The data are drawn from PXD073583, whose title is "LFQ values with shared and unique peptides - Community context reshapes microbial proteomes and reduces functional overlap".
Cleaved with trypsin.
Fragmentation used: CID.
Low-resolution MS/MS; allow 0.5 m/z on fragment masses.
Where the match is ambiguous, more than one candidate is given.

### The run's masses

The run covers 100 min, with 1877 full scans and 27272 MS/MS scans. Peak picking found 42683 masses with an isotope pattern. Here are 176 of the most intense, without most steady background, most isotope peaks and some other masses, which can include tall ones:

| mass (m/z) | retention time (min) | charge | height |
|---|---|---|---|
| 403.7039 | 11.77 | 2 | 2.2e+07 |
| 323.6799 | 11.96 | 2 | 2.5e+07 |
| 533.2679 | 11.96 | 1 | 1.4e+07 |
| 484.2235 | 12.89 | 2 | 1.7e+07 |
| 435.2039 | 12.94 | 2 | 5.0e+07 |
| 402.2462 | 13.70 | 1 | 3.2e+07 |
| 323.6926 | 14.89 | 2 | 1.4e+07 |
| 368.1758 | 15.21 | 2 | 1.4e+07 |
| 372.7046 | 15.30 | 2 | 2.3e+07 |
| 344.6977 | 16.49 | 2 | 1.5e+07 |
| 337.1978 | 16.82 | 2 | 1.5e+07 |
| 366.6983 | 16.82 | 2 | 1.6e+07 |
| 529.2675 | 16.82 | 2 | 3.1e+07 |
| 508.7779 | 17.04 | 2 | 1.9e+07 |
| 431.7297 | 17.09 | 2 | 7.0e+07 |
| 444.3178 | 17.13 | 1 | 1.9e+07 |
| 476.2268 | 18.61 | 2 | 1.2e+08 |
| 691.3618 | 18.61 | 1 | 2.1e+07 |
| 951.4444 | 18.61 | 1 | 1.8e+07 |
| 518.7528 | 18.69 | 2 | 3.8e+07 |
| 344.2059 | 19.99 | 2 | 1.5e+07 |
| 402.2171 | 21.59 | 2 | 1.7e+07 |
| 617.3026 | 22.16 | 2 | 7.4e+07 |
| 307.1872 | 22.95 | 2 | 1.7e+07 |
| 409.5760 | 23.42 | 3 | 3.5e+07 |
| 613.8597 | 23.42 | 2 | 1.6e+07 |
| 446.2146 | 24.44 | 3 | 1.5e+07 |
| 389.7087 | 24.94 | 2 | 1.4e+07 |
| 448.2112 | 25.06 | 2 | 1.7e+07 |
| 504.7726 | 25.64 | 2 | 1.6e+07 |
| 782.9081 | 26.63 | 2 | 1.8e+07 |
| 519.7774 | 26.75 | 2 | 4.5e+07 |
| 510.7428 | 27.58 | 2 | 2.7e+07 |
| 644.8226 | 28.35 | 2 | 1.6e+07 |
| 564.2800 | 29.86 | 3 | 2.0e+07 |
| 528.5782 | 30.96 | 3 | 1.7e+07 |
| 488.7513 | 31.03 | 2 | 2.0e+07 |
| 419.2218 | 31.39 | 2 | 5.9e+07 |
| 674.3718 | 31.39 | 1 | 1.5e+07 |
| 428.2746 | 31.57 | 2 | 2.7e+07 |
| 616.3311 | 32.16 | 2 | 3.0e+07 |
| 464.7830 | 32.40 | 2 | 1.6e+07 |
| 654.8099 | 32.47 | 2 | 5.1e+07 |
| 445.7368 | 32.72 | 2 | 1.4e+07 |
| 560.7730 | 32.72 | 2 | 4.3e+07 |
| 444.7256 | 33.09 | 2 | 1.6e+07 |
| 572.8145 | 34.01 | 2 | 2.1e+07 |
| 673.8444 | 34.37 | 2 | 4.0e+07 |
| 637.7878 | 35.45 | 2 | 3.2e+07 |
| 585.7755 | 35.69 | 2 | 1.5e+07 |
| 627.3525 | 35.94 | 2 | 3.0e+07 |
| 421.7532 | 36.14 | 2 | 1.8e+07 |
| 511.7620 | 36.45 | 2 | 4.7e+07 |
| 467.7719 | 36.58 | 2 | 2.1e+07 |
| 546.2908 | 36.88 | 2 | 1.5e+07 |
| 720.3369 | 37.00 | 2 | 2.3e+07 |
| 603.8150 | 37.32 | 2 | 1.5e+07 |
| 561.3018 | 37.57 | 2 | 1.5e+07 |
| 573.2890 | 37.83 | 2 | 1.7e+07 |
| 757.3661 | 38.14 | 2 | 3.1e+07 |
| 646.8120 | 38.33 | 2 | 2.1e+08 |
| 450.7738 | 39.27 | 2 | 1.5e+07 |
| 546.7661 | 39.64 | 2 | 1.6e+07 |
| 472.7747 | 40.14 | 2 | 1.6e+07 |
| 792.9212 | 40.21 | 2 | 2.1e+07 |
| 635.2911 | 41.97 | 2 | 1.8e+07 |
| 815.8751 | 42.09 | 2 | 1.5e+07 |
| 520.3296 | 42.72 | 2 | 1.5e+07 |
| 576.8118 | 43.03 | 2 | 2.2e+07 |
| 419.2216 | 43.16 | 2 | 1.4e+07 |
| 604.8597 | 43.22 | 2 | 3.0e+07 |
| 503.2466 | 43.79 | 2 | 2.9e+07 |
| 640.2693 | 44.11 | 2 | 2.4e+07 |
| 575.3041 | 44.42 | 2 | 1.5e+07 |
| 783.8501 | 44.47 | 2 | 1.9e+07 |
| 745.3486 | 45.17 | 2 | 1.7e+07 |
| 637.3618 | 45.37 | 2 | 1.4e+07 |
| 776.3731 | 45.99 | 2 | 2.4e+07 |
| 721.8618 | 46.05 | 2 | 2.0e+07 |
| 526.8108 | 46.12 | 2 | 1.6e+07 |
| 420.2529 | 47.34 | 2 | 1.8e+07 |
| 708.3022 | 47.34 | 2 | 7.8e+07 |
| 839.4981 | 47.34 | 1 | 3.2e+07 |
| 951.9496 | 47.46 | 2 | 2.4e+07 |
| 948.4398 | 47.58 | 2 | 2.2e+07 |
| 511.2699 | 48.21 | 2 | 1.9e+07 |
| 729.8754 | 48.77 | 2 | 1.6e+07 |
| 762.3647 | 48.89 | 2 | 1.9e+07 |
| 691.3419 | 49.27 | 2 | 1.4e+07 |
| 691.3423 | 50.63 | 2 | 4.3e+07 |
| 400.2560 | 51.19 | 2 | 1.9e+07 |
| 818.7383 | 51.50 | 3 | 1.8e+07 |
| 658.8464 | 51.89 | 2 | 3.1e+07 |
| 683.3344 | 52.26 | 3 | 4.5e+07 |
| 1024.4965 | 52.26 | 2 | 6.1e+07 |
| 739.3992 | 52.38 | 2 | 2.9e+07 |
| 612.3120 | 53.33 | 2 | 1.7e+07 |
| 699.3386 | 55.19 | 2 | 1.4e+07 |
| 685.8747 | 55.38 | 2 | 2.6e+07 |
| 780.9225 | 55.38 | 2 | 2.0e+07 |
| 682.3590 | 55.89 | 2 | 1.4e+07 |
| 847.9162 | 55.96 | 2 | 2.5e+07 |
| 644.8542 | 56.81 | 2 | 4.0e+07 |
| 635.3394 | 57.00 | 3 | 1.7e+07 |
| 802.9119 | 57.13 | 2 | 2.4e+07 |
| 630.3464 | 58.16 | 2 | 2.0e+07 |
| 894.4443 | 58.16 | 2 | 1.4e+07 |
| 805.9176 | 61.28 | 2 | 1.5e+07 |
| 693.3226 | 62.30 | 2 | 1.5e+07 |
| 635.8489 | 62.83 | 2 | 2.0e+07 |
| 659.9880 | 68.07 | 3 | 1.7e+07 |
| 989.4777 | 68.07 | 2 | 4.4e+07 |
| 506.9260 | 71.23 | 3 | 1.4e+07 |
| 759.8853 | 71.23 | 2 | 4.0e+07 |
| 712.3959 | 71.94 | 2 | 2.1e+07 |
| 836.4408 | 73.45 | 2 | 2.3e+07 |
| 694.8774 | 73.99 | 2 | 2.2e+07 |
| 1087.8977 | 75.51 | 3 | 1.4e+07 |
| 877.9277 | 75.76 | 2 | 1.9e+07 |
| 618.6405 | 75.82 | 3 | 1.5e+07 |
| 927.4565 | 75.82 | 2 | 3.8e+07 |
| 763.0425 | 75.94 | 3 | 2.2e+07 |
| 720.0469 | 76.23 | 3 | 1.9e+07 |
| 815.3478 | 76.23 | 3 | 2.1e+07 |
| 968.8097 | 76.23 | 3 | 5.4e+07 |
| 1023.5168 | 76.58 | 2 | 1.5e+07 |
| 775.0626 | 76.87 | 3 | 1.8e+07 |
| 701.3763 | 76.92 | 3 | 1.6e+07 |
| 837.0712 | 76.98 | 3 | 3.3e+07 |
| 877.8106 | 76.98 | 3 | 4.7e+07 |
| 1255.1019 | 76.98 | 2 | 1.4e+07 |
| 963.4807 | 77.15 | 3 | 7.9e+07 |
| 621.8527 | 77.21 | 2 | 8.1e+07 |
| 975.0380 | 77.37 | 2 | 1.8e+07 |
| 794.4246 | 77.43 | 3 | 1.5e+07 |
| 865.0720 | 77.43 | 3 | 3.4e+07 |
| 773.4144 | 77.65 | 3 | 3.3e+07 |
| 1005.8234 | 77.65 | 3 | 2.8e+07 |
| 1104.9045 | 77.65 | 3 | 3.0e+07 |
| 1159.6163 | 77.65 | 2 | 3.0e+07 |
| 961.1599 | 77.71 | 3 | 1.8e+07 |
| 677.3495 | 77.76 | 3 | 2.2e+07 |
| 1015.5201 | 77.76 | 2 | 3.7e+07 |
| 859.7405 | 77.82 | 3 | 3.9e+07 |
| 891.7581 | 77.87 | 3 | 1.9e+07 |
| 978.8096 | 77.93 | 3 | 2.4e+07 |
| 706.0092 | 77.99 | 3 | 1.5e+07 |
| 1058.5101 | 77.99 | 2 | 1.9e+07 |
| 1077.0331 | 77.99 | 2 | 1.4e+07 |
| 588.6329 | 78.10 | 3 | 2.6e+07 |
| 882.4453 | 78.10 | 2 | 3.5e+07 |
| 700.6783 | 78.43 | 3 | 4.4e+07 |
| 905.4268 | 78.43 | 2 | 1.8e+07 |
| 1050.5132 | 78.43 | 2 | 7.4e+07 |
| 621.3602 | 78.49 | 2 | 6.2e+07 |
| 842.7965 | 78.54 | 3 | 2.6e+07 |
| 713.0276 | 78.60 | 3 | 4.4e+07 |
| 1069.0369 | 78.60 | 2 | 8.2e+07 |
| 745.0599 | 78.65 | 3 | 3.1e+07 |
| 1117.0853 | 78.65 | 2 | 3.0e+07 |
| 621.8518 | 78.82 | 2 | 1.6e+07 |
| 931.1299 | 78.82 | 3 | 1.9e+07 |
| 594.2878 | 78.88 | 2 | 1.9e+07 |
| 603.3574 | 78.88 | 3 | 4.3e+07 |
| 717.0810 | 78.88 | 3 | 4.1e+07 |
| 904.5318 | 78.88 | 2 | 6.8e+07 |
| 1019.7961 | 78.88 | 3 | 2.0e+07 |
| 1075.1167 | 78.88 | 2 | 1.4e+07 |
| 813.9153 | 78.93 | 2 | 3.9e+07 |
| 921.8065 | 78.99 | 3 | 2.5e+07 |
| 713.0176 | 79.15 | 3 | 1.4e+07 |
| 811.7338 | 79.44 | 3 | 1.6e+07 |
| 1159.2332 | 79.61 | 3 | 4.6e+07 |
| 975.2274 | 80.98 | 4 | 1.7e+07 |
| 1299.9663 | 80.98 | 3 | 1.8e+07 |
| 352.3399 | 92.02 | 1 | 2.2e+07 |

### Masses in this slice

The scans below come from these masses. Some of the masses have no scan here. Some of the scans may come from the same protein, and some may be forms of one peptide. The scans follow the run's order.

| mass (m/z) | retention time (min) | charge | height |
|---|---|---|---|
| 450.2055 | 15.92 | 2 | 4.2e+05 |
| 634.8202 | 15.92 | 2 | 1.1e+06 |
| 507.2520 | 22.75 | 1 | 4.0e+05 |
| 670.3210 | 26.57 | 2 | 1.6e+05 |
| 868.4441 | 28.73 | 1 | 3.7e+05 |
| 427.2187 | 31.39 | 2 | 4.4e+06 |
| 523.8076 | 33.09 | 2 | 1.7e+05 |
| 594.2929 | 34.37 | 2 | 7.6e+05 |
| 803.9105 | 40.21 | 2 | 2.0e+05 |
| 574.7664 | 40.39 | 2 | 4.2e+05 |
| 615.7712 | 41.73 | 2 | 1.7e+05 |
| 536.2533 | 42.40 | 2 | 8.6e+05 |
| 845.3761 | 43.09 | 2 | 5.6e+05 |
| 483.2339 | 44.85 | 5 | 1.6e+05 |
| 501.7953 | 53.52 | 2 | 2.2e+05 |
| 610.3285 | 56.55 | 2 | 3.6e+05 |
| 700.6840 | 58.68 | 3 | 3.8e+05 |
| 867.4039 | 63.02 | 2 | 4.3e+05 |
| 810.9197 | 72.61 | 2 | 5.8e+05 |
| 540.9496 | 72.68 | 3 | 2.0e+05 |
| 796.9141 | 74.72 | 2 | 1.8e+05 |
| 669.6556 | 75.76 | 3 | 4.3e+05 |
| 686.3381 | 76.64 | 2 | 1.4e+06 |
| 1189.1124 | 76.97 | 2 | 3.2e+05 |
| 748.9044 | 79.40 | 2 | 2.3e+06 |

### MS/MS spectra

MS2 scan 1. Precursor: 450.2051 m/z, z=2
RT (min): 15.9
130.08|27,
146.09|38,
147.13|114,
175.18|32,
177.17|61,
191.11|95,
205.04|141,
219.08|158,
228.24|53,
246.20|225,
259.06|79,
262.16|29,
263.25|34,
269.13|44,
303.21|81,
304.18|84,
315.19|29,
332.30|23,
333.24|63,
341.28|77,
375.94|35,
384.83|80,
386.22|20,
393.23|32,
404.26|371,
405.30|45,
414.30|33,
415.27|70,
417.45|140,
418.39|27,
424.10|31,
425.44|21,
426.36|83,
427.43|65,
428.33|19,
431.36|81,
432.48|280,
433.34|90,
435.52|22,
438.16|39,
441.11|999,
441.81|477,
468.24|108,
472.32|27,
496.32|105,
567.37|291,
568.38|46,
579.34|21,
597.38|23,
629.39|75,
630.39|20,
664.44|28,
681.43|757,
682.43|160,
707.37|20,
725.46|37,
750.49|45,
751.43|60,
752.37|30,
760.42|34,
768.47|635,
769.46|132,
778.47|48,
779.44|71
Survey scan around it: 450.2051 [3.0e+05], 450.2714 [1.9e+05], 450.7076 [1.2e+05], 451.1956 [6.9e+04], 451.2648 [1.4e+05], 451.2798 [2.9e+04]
Top candidate: MSNYTQR
Confidence: 0.99
Competing matches: nothing close
Protein: Methionine--tRNA ligase (metG, A0A1M5ZXV0, Butyrivibrio fibrisolvens)
Annotation:
y1 175.18
y2 303.21
y3 404.26
y4 567.37
y5 681.43
y5++ 341.28
y6 768.47
b2 219.08
b3 333.24
b4 496.32
b5 597.38
b6 725.46
y5-NH3 664.44
y6-H2O 750.49
y6-NH3 751.43
b3-H2O 315.19
b5-H2O 579.34
b6-H2O 707.37
a2 191.11
a4 468.24
p-H2O++ 441.11
y3 M+1 405.30
y4 M+1 568.38
y5 M+1 682.43
y6-NH3 M+1 752.37
y6 M+1 769.46

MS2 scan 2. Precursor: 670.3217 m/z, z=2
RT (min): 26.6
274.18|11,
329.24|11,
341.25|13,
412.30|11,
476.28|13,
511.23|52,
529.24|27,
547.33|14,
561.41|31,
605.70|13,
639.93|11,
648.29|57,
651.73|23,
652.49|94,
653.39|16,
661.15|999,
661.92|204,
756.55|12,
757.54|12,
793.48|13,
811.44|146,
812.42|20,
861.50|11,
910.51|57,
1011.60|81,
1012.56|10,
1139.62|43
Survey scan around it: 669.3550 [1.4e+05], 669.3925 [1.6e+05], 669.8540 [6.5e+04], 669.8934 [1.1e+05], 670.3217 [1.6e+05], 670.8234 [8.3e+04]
Top candidate: AEGATVYTAEEAK
Confidence: 0.99
Competing matches: nothing close
Protein: Carbamoyl phosphate synthase large chain (carB, A0A1M6BF67, Butyrivibrio fibrisolvens)
Annotation:
y4 476.28
y5 547.33
y6 648.29
y7 811.44
y8 910.51
y9 1011.60
y11 1139.62
y11-H2O++ 561.41
b6-H2O 511.23
p-H2O++ 661.15
y7 M+1 812.42
y9 M+1 1012.56

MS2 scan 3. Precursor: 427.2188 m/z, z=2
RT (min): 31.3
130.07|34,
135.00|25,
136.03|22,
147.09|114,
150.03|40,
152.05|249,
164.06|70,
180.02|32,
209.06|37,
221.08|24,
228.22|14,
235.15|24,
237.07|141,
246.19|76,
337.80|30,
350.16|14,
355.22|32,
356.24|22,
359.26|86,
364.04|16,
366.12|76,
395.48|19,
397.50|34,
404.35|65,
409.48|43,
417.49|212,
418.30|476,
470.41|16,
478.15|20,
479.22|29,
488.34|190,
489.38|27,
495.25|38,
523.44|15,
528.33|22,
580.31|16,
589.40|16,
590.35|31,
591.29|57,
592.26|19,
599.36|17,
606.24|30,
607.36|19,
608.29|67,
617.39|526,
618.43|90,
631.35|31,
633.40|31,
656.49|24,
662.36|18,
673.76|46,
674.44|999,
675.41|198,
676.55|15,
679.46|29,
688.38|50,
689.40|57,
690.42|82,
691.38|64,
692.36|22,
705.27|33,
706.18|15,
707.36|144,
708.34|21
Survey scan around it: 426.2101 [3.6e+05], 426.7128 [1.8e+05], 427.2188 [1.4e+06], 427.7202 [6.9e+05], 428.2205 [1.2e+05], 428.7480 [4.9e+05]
Top candidate: not identified

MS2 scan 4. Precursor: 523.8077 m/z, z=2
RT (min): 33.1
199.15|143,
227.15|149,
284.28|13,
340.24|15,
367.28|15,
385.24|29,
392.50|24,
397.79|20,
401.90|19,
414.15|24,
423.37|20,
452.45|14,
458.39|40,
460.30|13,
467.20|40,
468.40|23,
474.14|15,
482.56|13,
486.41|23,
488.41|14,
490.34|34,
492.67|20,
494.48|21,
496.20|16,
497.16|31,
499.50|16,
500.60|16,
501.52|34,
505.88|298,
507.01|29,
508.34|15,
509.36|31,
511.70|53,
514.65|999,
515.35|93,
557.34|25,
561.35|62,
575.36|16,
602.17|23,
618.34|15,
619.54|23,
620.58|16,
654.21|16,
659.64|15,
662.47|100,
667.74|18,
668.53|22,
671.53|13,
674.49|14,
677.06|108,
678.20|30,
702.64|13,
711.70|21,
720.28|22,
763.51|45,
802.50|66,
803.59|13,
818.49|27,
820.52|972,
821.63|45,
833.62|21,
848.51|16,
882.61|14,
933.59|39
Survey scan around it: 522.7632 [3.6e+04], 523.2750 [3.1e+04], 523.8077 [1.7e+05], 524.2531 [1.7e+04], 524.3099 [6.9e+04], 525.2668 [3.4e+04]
Top candidate: LLGTTAETIK
Confidence: 0.99
Competing matches: nothing close
Protein: Carbamoyl phosphate synthase large chain (carB, A0A1M6BF67, Butyrivibrio fibrisolvens)
Annotation:
y4 490.34
y5 561.35
y6 662.47
y7 763.51
y8 820.52
y9 933.59
b2 227.15
b4 385.24
b5 486.41
b6 557.34
y8-H2O 802.50
b7-H2O 668.53
a2 199.15
p-H2O++ 514.65
y8-H2O M+1 803.59
y8 M+1 821.63

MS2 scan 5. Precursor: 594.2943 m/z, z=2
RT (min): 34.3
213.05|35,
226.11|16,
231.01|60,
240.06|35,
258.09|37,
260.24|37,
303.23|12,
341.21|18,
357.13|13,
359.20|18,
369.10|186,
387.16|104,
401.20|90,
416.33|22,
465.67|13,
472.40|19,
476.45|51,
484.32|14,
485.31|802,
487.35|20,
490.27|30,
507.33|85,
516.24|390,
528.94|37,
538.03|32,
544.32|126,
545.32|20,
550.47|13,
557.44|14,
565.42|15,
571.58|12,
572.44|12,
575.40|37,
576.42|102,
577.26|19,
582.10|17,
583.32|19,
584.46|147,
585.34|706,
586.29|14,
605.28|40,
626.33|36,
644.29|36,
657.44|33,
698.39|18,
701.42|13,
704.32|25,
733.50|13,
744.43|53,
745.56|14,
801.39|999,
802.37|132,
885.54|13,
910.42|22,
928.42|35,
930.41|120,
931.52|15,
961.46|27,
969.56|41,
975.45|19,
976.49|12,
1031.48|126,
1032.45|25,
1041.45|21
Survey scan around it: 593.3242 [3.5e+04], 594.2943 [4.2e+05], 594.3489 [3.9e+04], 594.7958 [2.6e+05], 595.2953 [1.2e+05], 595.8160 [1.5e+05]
Top candidate: GVTEPVDDDLK
Confidence: 0.99
Competing matches: nothing close
Protein: Methionine--tRNA ligase (metG, A0A1M5ZXV0, Butyrivibrio fibrisolvens)
Annotation:
y2 260.24
y4 490.27
y5 605.28
y6 704.32
y7 801.39
y7++ 401.20
y8 930.41
y9 1031.48
y9++ 516.24
b3 258.09
b4 387.16
b6 583.32
b9 928.42
b10 1041.45
y9-H2O++ 507.33
b3-H2O 240.06
b4-H2O 369.10
b9-H2O 910.42
p-H2O++ 585.34
y7 M+1 802.37
y8 M+1 931.52
y9 M+1 1032.45

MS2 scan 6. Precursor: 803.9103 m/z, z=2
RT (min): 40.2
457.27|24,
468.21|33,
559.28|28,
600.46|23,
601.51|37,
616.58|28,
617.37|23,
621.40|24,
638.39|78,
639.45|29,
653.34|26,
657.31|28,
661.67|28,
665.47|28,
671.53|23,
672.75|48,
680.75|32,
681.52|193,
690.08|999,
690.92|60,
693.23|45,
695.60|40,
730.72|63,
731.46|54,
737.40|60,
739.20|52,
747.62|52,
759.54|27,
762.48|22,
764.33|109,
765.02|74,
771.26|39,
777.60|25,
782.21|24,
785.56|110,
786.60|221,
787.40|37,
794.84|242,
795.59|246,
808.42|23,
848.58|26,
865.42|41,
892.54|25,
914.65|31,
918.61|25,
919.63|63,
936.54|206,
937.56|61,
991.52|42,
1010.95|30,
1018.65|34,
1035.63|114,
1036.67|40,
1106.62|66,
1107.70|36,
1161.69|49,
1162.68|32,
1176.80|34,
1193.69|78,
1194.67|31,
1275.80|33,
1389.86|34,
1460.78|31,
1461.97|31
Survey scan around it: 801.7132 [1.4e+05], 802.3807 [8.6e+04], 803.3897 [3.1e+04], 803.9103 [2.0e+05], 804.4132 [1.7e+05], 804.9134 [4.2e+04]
Top candidate: no confident match

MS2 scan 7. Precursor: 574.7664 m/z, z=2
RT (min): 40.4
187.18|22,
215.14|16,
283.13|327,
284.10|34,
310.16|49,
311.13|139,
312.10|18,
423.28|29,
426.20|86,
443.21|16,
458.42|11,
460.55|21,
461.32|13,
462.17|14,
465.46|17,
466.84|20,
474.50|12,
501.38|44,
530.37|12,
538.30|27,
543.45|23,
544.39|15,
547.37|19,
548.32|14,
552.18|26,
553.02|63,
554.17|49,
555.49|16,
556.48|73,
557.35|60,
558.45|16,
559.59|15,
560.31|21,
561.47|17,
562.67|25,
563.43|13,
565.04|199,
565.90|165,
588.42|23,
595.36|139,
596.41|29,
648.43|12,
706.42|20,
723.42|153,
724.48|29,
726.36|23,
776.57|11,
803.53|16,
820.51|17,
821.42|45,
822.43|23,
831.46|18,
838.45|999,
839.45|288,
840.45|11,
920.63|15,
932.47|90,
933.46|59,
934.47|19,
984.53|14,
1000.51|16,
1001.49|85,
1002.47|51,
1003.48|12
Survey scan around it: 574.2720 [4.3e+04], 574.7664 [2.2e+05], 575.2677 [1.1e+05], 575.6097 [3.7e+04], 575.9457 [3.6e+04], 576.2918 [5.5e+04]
Top candidate: FYDQGDIYK
Confidence: 0.99
Competing matches: nothing close
Protein: Methionine--tRNA ligase (metG, A0A1M5ZXV0, Butyrivibrio fibrisolvens)
Annotation:
y2 310.16
y3 423.28
y4 538.30
y5 595.36
y6 723.42
y7 838.45
y8 1001.49
y8++ 501.38
b2 311.13
b3 426.20
b6 726.36
b8 1002.47
y6-NH3 706.42
a2 283.13
y5 M+1 596.41
y6 M+1 724.48
b8 M+1 1003.48

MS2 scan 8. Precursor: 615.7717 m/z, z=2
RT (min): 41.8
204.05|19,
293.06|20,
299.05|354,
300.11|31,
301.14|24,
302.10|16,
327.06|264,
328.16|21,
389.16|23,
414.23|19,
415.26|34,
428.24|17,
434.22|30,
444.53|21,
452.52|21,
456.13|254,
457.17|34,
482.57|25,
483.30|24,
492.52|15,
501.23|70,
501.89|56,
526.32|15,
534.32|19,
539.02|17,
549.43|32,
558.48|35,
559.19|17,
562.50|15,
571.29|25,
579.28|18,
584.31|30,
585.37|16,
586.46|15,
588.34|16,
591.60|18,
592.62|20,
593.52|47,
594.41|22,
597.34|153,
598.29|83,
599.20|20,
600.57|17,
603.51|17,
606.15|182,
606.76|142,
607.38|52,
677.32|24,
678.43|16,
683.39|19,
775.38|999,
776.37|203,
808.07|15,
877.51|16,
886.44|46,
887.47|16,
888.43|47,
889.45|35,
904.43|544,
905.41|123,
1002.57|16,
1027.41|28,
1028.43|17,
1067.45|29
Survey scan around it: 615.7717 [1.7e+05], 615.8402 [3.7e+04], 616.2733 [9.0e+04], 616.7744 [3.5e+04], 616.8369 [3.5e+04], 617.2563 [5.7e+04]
Top candidate: YYEPEDMVGK
Confidence: 0.99
Competing matches: nothing close
Protein: Methionine--tRNA ligase (metG, A0A1M5ZXV0, Butyrivibrio fibrisolvens)
Annotation:
y4 434.22
y7 775.38
y8 904.43
y9 1067.45
b2 327.06
b3 456.13
b8 1027.41
y8-H2O 886.44
a2 299.05
p-H2O++ 606.76
b3 M+1 457.17
y7 M+1 776.37
y8 M+1 905.41
b8 M+1 1028.43

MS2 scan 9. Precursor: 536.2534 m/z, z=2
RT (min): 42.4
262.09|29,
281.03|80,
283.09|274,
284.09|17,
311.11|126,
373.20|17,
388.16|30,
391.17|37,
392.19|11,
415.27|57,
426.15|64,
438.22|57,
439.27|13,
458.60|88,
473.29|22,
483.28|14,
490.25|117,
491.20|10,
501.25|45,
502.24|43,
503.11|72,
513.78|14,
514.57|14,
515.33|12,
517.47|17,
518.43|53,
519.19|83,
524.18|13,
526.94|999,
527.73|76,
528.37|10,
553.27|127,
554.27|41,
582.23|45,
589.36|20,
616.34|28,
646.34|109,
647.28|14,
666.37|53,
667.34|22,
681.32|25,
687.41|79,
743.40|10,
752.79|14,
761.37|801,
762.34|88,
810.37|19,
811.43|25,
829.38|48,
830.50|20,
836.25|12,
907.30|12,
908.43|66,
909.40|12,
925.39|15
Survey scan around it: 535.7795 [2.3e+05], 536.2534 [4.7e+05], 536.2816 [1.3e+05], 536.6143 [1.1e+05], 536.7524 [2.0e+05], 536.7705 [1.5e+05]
Top candidate: YFDGVVEDK
Confidence: 0.99
Competing matches: nothing close
Protein: Methionine--tRNA ligase (metG, A0A1M5ZXV0, Butyrivibrio fibrisolvens)
Annotation:
y2 262.09
y3 391.17
y4 490.25
y5 589.36
y6 646.34
y7 761.37
y8 908.43
b2 311.11
b3 426.15
b5 582.23
b6 681.32
b7 810.37
b8 925.39
y4-NH3 473.29
a2 283.09
p-H2O++ 526.94
y3 M+1 392.19
y4 M+1 491.20
y6 M+1 647.28
y7 M+1 762.34
y8 M+1 909.40

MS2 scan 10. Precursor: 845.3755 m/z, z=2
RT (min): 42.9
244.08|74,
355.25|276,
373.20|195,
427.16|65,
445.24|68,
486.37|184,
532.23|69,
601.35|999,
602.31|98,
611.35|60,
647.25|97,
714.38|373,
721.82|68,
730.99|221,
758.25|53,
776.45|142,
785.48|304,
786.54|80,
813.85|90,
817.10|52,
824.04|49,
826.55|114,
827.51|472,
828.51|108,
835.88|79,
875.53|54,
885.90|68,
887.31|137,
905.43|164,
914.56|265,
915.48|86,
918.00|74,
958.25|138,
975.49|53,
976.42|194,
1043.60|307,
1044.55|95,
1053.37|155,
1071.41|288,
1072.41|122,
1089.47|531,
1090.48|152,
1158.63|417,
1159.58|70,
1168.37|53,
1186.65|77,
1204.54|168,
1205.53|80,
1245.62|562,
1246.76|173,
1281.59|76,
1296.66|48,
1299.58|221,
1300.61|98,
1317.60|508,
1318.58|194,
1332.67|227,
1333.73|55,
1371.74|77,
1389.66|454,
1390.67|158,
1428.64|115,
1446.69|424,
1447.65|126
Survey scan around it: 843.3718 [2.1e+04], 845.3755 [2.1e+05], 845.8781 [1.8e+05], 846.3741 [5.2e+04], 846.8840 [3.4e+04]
Top candidate: GGDAGSSDEEAIDIEPK
Confidence: 0.99
Competing matches: nothing close
Protein: Methionine--tRNA ligase (metG, A0A1M5ZXV0, Butyrivibrio fibrisolvens)
Annotation:
y2 244.08
y3 373.20
y4 486.37
y5 601.35
y6 714.38
y7 785.48
y8 914.56
y9 1043.60
y10 1158.63
y11 1245.62
y12 1332.67
y13 1389.66
y14++ 730.99
y16++ 817.10
b6 445.24
b7 532.23
b8 647.25
b9 776.45
b10 905.43
b11 976.42
b12 1089.47
b13 1204.54
b14 1317.60
b15 1446.69
y3-H2O 355.25
y13-H2O 1371.74
b6-H2O 427.16
b9-H2O 758.25
b10-H2O 887.31
b12-H2O 1071.41
b13-H2O 1186.65
b14-H2O 1299.58
b15-H2O 1428.64
y5 M+1 602.31
y7 M+1 786.54
y8 M+1 915.48
y9 M+1 1044.55
b12-H2O M+1 1072.41
b12 M+1 1090.48
y10 M+1 1159.58
b13 M+1 1205.53
y11 M+1 1246.76
b14-H2O M+1 1300.61
b14 M+1 1318.58
y12 M+1 1333.73
y13 M+1 1390.67
b15 M+1 1447.65

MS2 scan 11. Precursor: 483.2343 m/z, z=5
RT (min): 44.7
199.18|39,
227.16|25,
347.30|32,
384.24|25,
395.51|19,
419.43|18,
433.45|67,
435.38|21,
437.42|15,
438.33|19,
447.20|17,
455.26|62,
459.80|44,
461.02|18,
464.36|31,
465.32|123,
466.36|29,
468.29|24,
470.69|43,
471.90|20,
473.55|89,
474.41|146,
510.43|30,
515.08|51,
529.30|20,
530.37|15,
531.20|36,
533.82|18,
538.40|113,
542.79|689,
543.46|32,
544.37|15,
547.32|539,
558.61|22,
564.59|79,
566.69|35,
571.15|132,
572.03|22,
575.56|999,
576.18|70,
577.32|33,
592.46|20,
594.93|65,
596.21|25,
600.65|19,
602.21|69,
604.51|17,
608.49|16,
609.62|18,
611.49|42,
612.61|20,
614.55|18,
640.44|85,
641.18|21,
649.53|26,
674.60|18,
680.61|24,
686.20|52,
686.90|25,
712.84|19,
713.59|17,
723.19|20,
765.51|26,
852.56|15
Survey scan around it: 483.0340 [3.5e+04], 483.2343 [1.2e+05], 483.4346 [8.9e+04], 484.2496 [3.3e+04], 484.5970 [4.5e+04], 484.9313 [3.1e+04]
Top candidate: unknown

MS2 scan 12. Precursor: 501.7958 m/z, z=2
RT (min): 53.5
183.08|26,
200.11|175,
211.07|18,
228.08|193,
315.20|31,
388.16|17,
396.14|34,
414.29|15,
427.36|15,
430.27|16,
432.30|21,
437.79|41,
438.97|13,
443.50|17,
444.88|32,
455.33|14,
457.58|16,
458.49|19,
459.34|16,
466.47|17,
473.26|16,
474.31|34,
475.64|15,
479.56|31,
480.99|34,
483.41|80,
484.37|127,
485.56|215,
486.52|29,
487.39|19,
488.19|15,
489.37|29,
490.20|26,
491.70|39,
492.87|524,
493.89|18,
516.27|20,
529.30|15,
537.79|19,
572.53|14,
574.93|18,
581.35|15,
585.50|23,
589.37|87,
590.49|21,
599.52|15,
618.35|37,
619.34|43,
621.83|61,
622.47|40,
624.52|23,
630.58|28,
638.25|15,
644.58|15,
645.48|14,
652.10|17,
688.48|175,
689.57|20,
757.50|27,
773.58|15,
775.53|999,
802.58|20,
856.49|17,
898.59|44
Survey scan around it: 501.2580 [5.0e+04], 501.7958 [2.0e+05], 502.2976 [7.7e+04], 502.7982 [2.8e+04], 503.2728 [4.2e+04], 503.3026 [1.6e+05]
Top candidate: NLSVDTLLK
Confidence: 0.99
Competing matches: nothing close
Protein: Carbamoyl phosphate synthase large chain (carB, A0A1M6BF67, Butyrivibrio fibrisolvens)
Annotation:
y4 474.31
y5 589.37
y6 688.48
y7 775.53
y8++ 444.88
b2 228.08
b3 315.20
y7-H2O 757.50
a2 200.11
p-H2O++ 492.87
y5 M+1 590.49
y6 M+1 689.57

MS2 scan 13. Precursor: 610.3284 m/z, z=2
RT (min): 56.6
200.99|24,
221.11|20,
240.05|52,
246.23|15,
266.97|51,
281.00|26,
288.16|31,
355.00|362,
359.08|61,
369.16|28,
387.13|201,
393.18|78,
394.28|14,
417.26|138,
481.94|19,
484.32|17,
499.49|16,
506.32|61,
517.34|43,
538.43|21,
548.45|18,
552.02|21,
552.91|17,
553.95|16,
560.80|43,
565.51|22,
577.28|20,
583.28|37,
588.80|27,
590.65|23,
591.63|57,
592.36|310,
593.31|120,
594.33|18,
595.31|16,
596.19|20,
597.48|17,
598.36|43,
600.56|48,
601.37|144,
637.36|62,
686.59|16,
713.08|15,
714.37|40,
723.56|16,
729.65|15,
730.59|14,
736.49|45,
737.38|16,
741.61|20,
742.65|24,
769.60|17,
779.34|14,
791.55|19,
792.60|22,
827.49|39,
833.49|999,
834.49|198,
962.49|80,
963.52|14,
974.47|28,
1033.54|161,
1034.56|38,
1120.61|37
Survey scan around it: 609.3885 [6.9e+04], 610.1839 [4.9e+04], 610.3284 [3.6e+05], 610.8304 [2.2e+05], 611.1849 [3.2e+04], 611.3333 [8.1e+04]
Top candidate: VSAEPVMLFAR
Confidence: 0.99
Competing matches: nothing close
Protein: Methionine--tRNA ligase (metG, A0A1M5ZXV0, Butyrivibrio fibrisolvens)
Annotation:
y3 393.18
y4 506.32
y5 637.36
y6 736.49
y7 833.49
y7++ 417.26
y8 962.49
y9 1033.54
y9++ 517.34
y10 1120.61
y10++ 560.80
b4 387.13
b6 583.28
b7 714.37
b8 827.49
b9 974.47
b3-H2O 240.05
b4-H2O 369.16
p-H2O++ 601.37
y3 M+1 394.28
y6 M+1 737.38
y7 M+1 834.49
y8 M+1 963.52
y9 M+1 1034.56

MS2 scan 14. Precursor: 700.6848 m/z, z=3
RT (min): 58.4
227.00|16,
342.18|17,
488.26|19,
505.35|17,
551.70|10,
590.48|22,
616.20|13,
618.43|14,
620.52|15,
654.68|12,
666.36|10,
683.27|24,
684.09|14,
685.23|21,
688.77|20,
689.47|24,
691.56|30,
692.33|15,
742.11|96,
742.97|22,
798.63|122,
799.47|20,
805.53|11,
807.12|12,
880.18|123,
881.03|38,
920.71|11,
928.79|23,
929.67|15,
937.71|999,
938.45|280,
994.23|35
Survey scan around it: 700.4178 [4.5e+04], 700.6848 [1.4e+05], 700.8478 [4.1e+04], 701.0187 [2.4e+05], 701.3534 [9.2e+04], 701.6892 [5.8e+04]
Top candidate: LIDYINEHPEFIQPESR
Confidence: 0.99
Competing matches: nothing close
Protein: Methionine--tRNA ligase (metG, A0A1M5ZXV0, Butyrivibrio fibrisolvens)
Annotation:
y11++ 685.23
y12++ 742.11
y13++ 798.63
y14++ 880.18
y15++ 937.71
y16++ 994.23
a5 590.48

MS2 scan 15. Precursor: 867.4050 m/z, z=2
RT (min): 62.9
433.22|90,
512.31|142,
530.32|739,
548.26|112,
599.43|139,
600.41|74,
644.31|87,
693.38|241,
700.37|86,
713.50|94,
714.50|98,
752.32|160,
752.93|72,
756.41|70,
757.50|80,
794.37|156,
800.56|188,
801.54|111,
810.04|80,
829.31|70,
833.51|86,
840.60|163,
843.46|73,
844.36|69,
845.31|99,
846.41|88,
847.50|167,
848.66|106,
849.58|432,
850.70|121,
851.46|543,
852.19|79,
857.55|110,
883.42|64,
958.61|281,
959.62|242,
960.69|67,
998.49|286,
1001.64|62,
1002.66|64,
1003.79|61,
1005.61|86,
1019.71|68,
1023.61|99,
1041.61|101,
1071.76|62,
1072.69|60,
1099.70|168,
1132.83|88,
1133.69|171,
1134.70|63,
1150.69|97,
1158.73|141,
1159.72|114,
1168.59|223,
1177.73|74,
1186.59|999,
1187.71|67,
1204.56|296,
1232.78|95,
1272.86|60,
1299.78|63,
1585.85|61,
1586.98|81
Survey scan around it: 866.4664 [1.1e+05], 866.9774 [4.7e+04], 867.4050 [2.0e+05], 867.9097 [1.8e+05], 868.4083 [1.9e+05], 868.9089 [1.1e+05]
Top candidate: GFETLSTFGTYPN[+0.9840]GNK
Confidence: 0.80
Competing matches: GFETLSTFGTYPNGN[+0.9840]K 0.15
Positional isomers that this scan does not fully resolve.
Protein: Methionine--tRNA ligase (metG, A0A1M5ZXV0, Butyrivibrio fibrisolvens)
Annotation (best match):
y4 433.22
y5 530.32
y6 693.38
y7 794.37
y8 851.46
y9 998.49
y10 1099.70
y11 1186.59
y12 1299.78
b5 548.26
b8 883.42
b10 1041.61
b11 1204.56
y5-H2O 512.31
y8-H2O 833.51
y11-H2O 1168.59
y14-H2O++ 756.41
b10-H2O 1023.61
y11 M+1 1187.71

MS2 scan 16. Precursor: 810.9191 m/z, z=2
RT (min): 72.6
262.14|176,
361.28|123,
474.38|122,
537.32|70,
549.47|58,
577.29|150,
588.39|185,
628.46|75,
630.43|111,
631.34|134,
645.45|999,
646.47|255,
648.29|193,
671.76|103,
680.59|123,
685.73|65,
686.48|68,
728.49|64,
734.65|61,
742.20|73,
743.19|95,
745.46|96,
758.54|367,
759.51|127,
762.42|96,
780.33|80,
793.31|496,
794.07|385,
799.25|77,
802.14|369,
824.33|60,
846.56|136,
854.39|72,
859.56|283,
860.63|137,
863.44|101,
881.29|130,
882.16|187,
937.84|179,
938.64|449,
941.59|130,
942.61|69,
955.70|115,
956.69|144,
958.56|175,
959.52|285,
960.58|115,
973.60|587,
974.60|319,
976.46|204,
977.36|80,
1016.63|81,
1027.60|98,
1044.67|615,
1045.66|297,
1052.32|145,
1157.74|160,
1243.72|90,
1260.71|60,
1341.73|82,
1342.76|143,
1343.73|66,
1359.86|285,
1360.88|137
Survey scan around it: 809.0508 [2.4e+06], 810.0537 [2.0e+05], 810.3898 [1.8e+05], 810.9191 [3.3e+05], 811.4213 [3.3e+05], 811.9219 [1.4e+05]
Top candidate: FNSDLANTLGNLVSR
Confidence: 0.99
Competing matches: nothing close
Protein: Methionine--tRNA ligase (metG, A0A1M5ZXV0, Butyrivibrio fibrisolvens)
Annotation:
y3 361.28
y4 474.38
y5 588.39
y6 645.45
y7 758.54
y8 859.56
y9 973.60
y10 1044.67
y11 1157.74
y13 1359.86
y13++ 680.59
b5 577.29
b6 648.29
b7 762.42
b8 863.44
b9 976.46
b12 1260.71
y10-NH3 1027.60
y14-H2O++ 728.49
b6-H2O 630.43
b6-NH3 631.34
b7-NH3 745.46
b9-H2O 958.56
b9-NH3 959.52
b12-NH3 1243.72
a5 549.47
b2 or y2 262.14
b13-H2O or y13-H2O 1341.73
b13-NH3 or y13-NH3 1342.76
p-H2O++ 802.14
y6 M+1 646.47
y7 M+1 759.51
y8 M+1 860.63
b9-NH3 M+1 960.58
y9 M+1 974.60
b9 M+1 977.36
y10 M+1 1045.66
y13 M+1 1360.88

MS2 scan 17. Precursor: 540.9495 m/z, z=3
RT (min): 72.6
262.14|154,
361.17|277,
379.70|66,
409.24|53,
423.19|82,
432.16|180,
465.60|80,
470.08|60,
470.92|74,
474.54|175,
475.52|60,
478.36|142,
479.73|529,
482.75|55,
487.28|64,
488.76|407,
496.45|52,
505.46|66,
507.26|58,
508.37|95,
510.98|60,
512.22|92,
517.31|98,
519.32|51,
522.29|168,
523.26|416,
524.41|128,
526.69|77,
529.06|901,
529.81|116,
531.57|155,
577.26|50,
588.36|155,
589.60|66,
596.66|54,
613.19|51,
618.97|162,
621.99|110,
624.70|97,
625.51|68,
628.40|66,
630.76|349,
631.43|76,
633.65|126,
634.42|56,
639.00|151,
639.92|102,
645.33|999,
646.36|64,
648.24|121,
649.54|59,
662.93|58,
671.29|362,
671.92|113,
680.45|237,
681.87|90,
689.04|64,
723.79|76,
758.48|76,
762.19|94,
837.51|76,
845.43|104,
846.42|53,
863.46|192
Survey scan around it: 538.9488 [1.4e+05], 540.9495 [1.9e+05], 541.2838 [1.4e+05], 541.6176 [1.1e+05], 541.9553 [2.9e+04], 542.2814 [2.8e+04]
The same neutral mass as scan 16, in a different charge state and at about the same time. Recurring here: that scan's b5, b6, b8, y3, y5, y6 and y7.
Top candidate: FNSDLANTLGNLVSR
Confidence: 0.99
Competing matches: nothing close
Protein: Methionine--tRNA ligase (metG, A0A1M5ZXV0, Butyrivibrio fibrisolvens)
Annotation:
y3 361.17
y5 588.36
y6 645.33
y7 758.48
y7++ 379.70
y9++ 487.28
y10++ 523.26
b5 577.26
b6 648.24
b8 863.46
b8++ 432.16
b9++ 488.76
b10++ 517.31
b12++ 630.76
b8-H2O 845.43
b8-H2O++ 423.19
b9-H2O++ 479.73
b10-H2O++ 508.37
b12-H2O++ 621.99
y2 or b2 262.14
b13-H2O++ or y13-H2O++ 671.29
b13++ or y13++ 680.45
y6 M+1 646.36
b8-H2O M+1 846.42

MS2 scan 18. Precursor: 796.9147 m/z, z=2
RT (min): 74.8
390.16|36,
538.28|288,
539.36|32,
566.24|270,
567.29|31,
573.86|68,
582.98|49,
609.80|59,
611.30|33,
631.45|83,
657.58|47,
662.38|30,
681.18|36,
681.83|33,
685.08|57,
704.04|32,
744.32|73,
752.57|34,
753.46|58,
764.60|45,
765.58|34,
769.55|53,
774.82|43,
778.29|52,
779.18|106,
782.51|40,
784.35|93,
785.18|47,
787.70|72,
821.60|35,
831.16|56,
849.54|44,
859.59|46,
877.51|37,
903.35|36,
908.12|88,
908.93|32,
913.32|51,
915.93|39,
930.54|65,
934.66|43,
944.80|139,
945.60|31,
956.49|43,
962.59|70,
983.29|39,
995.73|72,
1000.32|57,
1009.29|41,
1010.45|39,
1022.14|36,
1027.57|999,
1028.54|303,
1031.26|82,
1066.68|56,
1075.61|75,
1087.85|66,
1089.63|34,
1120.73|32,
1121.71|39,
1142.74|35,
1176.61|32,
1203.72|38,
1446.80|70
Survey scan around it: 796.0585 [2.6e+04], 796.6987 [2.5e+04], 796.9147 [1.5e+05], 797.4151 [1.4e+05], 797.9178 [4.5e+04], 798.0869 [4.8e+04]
Top candidate: [-17.0265]-QIFGHPWLLQGGEK
Confidence: 0.99
Competing matches: nothing close
Protein: Methionine--tRNA ligase (metG, A0A1M5ZXV0, Butyrivibrio fibrisolvens)
Annotation:
y4 390.16
y6 631.45
y7 744.32
y8 930.54
y9 1027.57
b5 566.24
b7 849.54
b8 962.59
b9 1075.61
b13 1446.80
a5 538.28
b5 M+1 567.29
y9 M+1 1028.54

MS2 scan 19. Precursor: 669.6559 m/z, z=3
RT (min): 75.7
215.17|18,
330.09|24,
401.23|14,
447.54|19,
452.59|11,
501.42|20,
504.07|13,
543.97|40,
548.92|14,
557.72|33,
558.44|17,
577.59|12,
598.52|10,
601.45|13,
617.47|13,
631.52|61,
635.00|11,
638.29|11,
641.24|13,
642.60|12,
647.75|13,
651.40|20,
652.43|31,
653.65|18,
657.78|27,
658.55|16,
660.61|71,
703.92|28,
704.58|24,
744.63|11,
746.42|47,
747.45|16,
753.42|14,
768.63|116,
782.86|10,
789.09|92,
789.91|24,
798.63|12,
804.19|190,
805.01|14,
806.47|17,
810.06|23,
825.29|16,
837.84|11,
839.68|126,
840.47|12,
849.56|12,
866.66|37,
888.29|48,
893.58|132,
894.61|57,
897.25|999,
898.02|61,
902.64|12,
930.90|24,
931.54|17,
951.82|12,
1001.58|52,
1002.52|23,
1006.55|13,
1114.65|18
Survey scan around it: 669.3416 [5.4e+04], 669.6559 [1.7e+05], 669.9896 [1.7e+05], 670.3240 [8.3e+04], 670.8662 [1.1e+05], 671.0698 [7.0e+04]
Top candidate: DVDAAEDREIFDEILEK
Confidence: 0.99
Competing matches: nothing close
Protein: Carbamoyl phosphate synthase large chain (carB, A0A1M6BF67, Butyrivibrio fibrisolvens)
Annotation:
y6 746.42
y7 893.58
y11++ 703.92
y12++ 768.63
y13++ 804.19
y14++ 839.68
y15++ 897.25
b3 330.09
b9 1001.58
b10++ 557.72
b14++ 810.06
b15++ 866.66
b16++ 930.90
y6 M+1 747.45
y7 M+1 894.61
b9 M+1 1002.52

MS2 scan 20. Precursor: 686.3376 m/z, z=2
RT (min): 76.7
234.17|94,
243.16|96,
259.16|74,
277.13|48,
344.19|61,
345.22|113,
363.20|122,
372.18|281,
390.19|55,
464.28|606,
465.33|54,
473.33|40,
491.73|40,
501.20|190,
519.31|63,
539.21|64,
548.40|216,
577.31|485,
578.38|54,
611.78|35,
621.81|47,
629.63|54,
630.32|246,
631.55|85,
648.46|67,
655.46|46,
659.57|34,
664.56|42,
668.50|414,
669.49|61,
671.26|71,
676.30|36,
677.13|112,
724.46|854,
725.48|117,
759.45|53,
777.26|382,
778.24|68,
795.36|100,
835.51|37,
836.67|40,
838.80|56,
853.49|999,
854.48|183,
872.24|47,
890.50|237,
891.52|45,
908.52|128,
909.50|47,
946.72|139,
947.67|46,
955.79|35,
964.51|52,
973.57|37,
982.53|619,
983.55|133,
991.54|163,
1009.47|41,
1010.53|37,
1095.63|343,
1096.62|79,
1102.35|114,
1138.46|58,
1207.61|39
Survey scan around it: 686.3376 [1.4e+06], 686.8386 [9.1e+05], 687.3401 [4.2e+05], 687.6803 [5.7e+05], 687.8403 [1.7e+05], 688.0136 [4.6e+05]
Top candidate: FELSTATTGTSEK
Confidence: 0.65
Competing matches: nothing close
Protein: WxL domain-containing protein (C4N21_07750, A0A2A6ZZ95, Faecalibacterium prausnitzii), if the peptide is right
Annotation:
y3 363.20
y4 464.28
y10 982.53
y11 1095.63
y11++ 548.40
b2 277.13
b3 390.19
b5 578.38
b9 908.52
b10 1009.47
y3-H2O 345.22
y10-H2O 964.51
b3-H2O 372.18
b9-H2O 890.50
b10-H2O 991.54
p-H2O++ 677.13
y4 M+1 465.33
b9-H2O M+1 891.52
b9 M+1 909.50
y10 M+1 983.55

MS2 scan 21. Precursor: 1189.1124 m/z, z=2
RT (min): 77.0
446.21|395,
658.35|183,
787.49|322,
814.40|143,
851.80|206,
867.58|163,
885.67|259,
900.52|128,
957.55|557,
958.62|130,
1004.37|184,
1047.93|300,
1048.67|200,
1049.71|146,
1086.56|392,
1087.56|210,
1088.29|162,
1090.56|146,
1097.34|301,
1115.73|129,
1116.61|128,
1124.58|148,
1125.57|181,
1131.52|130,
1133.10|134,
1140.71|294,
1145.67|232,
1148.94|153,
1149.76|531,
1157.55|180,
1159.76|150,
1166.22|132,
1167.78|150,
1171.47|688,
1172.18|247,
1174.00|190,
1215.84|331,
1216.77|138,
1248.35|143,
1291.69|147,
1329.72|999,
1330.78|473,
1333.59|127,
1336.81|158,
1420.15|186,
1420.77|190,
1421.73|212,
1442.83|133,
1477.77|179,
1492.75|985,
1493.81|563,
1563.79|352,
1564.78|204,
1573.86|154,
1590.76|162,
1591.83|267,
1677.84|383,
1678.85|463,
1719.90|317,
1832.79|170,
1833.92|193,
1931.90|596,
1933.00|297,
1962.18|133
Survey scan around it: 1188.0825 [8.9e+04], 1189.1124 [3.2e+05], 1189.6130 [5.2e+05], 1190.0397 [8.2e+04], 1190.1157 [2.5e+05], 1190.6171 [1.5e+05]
Top candidate: ALVSSLENAYNEEGLELVDIAK
Confidence: 0.99
Competing matches: nothing close
Protein: Carbamoyl phosphate synthase large chain (carB, A0A1M6BF67, Butyrivibrio fibrisolvens)
Annotation:
y4 446.21
y6 658.35
y7 787.49
y8 900.52
y9 957.55
y10 1086.56
y11 1215.84
y12 1329.72
y13 1492.75
y14 1563.79
y15 1677.84
y19++ 1047.93
y20++ 1097.34
b8 814.40
b10 1048.67
b12 1291.69
b13 1420.77
b14 1477.77
b15 1590.76
b16 1719.90
b17 1832.79
b18 1931.90
b9-H2O 867.58
y9 M+1 958.62
b10 M+1 1049.71
y10 M+1 1087.56
y11 M+1 1216.77
y12 M+1 1330.78
y13 M+1 1493.81
y14 M+1 1564.78
y15 M+1 1678.85
b17 M+1 1833.92
b18 M+1 1933.00

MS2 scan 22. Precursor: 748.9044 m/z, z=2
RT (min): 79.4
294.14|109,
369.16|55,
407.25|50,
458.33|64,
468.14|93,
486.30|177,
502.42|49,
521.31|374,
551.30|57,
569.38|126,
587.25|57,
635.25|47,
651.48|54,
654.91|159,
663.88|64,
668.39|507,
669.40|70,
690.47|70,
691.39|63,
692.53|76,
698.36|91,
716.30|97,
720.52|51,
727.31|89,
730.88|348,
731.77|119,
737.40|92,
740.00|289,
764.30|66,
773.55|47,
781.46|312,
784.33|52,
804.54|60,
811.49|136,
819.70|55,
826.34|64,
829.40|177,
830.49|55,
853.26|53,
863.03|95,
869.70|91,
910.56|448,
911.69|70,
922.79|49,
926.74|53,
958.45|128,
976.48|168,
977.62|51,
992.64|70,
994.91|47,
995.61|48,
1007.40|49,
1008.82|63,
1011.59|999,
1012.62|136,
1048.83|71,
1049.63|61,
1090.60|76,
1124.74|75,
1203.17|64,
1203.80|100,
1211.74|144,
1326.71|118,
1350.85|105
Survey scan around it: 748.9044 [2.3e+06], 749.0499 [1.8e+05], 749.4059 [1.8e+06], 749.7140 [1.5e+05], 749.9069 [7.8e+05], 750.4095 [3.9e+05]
Top candidate: VADSLTEIFNLFK
Confidence: 0.99
Competing matches: nothing close
Protein: Methionine--tRNA ligase (metG, A0A1M5ZXV0, Butyrivibrio fibrisolvens)
Annotation:
y2 294.14
y3 407.25
y4 521.31
y5 668.39
y6 781.46
y7 910.56
y8 1011.59
y9 1124.74
y10 1211.74
y11 1326.71
y11++ 663.88
b5 486.30
b6 587.25
b7 716.30
b8 829.40
b9 976.48
b10 1090.60
b12 1350.85
y11-H2O++ 654.91
b5-H2O 468.14
b6-H2O 569.38
b7-H2O 698.36
b8-H2O 811.49
b9-H2O 958.45
a5 458.33
p-H2O++ 740.00
y5 M+1 669.40
b8 M+1 830.49
y7 M+1 911.69
b9 M+1 977.62
y8 M+1 1012.62

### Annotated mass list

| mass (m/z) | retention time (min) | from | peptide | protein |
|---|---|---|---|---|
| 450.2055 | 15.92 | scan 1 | MSNYTQR | metG |
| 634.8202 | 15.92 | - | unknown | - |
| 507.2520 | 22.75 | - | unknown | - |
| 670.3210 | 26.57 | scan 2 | AEGATVYTAEEAK | carB |
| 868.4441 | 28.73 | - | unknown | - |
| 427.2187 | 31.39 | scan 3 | unknown | - |
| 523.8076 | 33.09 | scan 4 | LLGTTAETIK | carB |
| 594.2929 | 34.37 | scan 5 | GVTEPVDDDLK | metG |
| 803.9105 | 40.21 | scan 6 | unknown | - |
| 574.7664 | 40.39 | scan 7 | FYDQGDIYK | metG |
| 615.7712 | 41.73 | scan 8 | YYEPEDMVGK | metG |
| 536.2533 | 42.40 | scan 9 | YFDGVVEDK | metG |
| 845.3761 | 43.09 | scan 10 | GGDAGSSDEEAIDIEPK | metG |
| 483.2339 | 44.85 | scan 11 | unknown | - |
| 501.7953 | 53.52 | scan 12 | NLSVDTLLK | carB |
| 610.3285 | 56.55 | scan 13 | VSAEPVMLFAR | metG |
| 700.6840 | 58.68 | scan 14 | LIDYINEHPEFIQPESR | metG |
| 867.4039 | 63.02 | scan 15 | GFETLSTFGTYPN[+0.9840]GNK (site uncertain) | metG |
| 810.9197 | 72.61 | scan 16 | FNSDLANTLGNLVSR | metG |
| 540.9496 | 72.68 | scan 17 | FNSDLANTLGNLVSR | metG |
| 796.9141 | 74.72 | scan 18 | [-17.0265]-QIFGHPWLLQGGEK | metG |
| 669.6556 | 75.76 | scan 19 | DVDAAEDREIFDEILEK | carB |
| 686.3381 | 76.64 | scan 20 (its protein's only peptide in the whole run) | FELSTATTGTSEK (uncertain) | WxL domain-containing protein (A0A2A6ZZ95), if the peptide is right (rests on one peptide) |
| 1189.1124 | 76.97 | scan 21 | ALVSSLENAYNEEGLELVDIAK | carB |
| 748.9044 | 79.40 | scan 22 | VADSLTEIFNLFK | metG |

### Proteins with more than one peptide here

- Scans 1, 5, 7, 8, 9, 10, 13, 14, 15, 16, 17, 18 and 22: 12 peptides of Methionine--tRNA ligase (metG, A0A1M5ZXV0, Butyrivibrio fibrisolvens). These scans cover residues 114-122, 166-189, 289-302, 350-364, 372-391, 410-422, 485-511, 564-580 and 631-640 of its 688 residues.
- Scans 2, 4, 12, 19 and 21: 5 peptides of Carbamoyl phosphate synthase large chain (carB, A0A1M6BF67, Butyrivibrio fibrisolvens). These scans cover residues 115-124, 478-486, 667-683, 689-701 and 1050-1071 of its 1072 residues.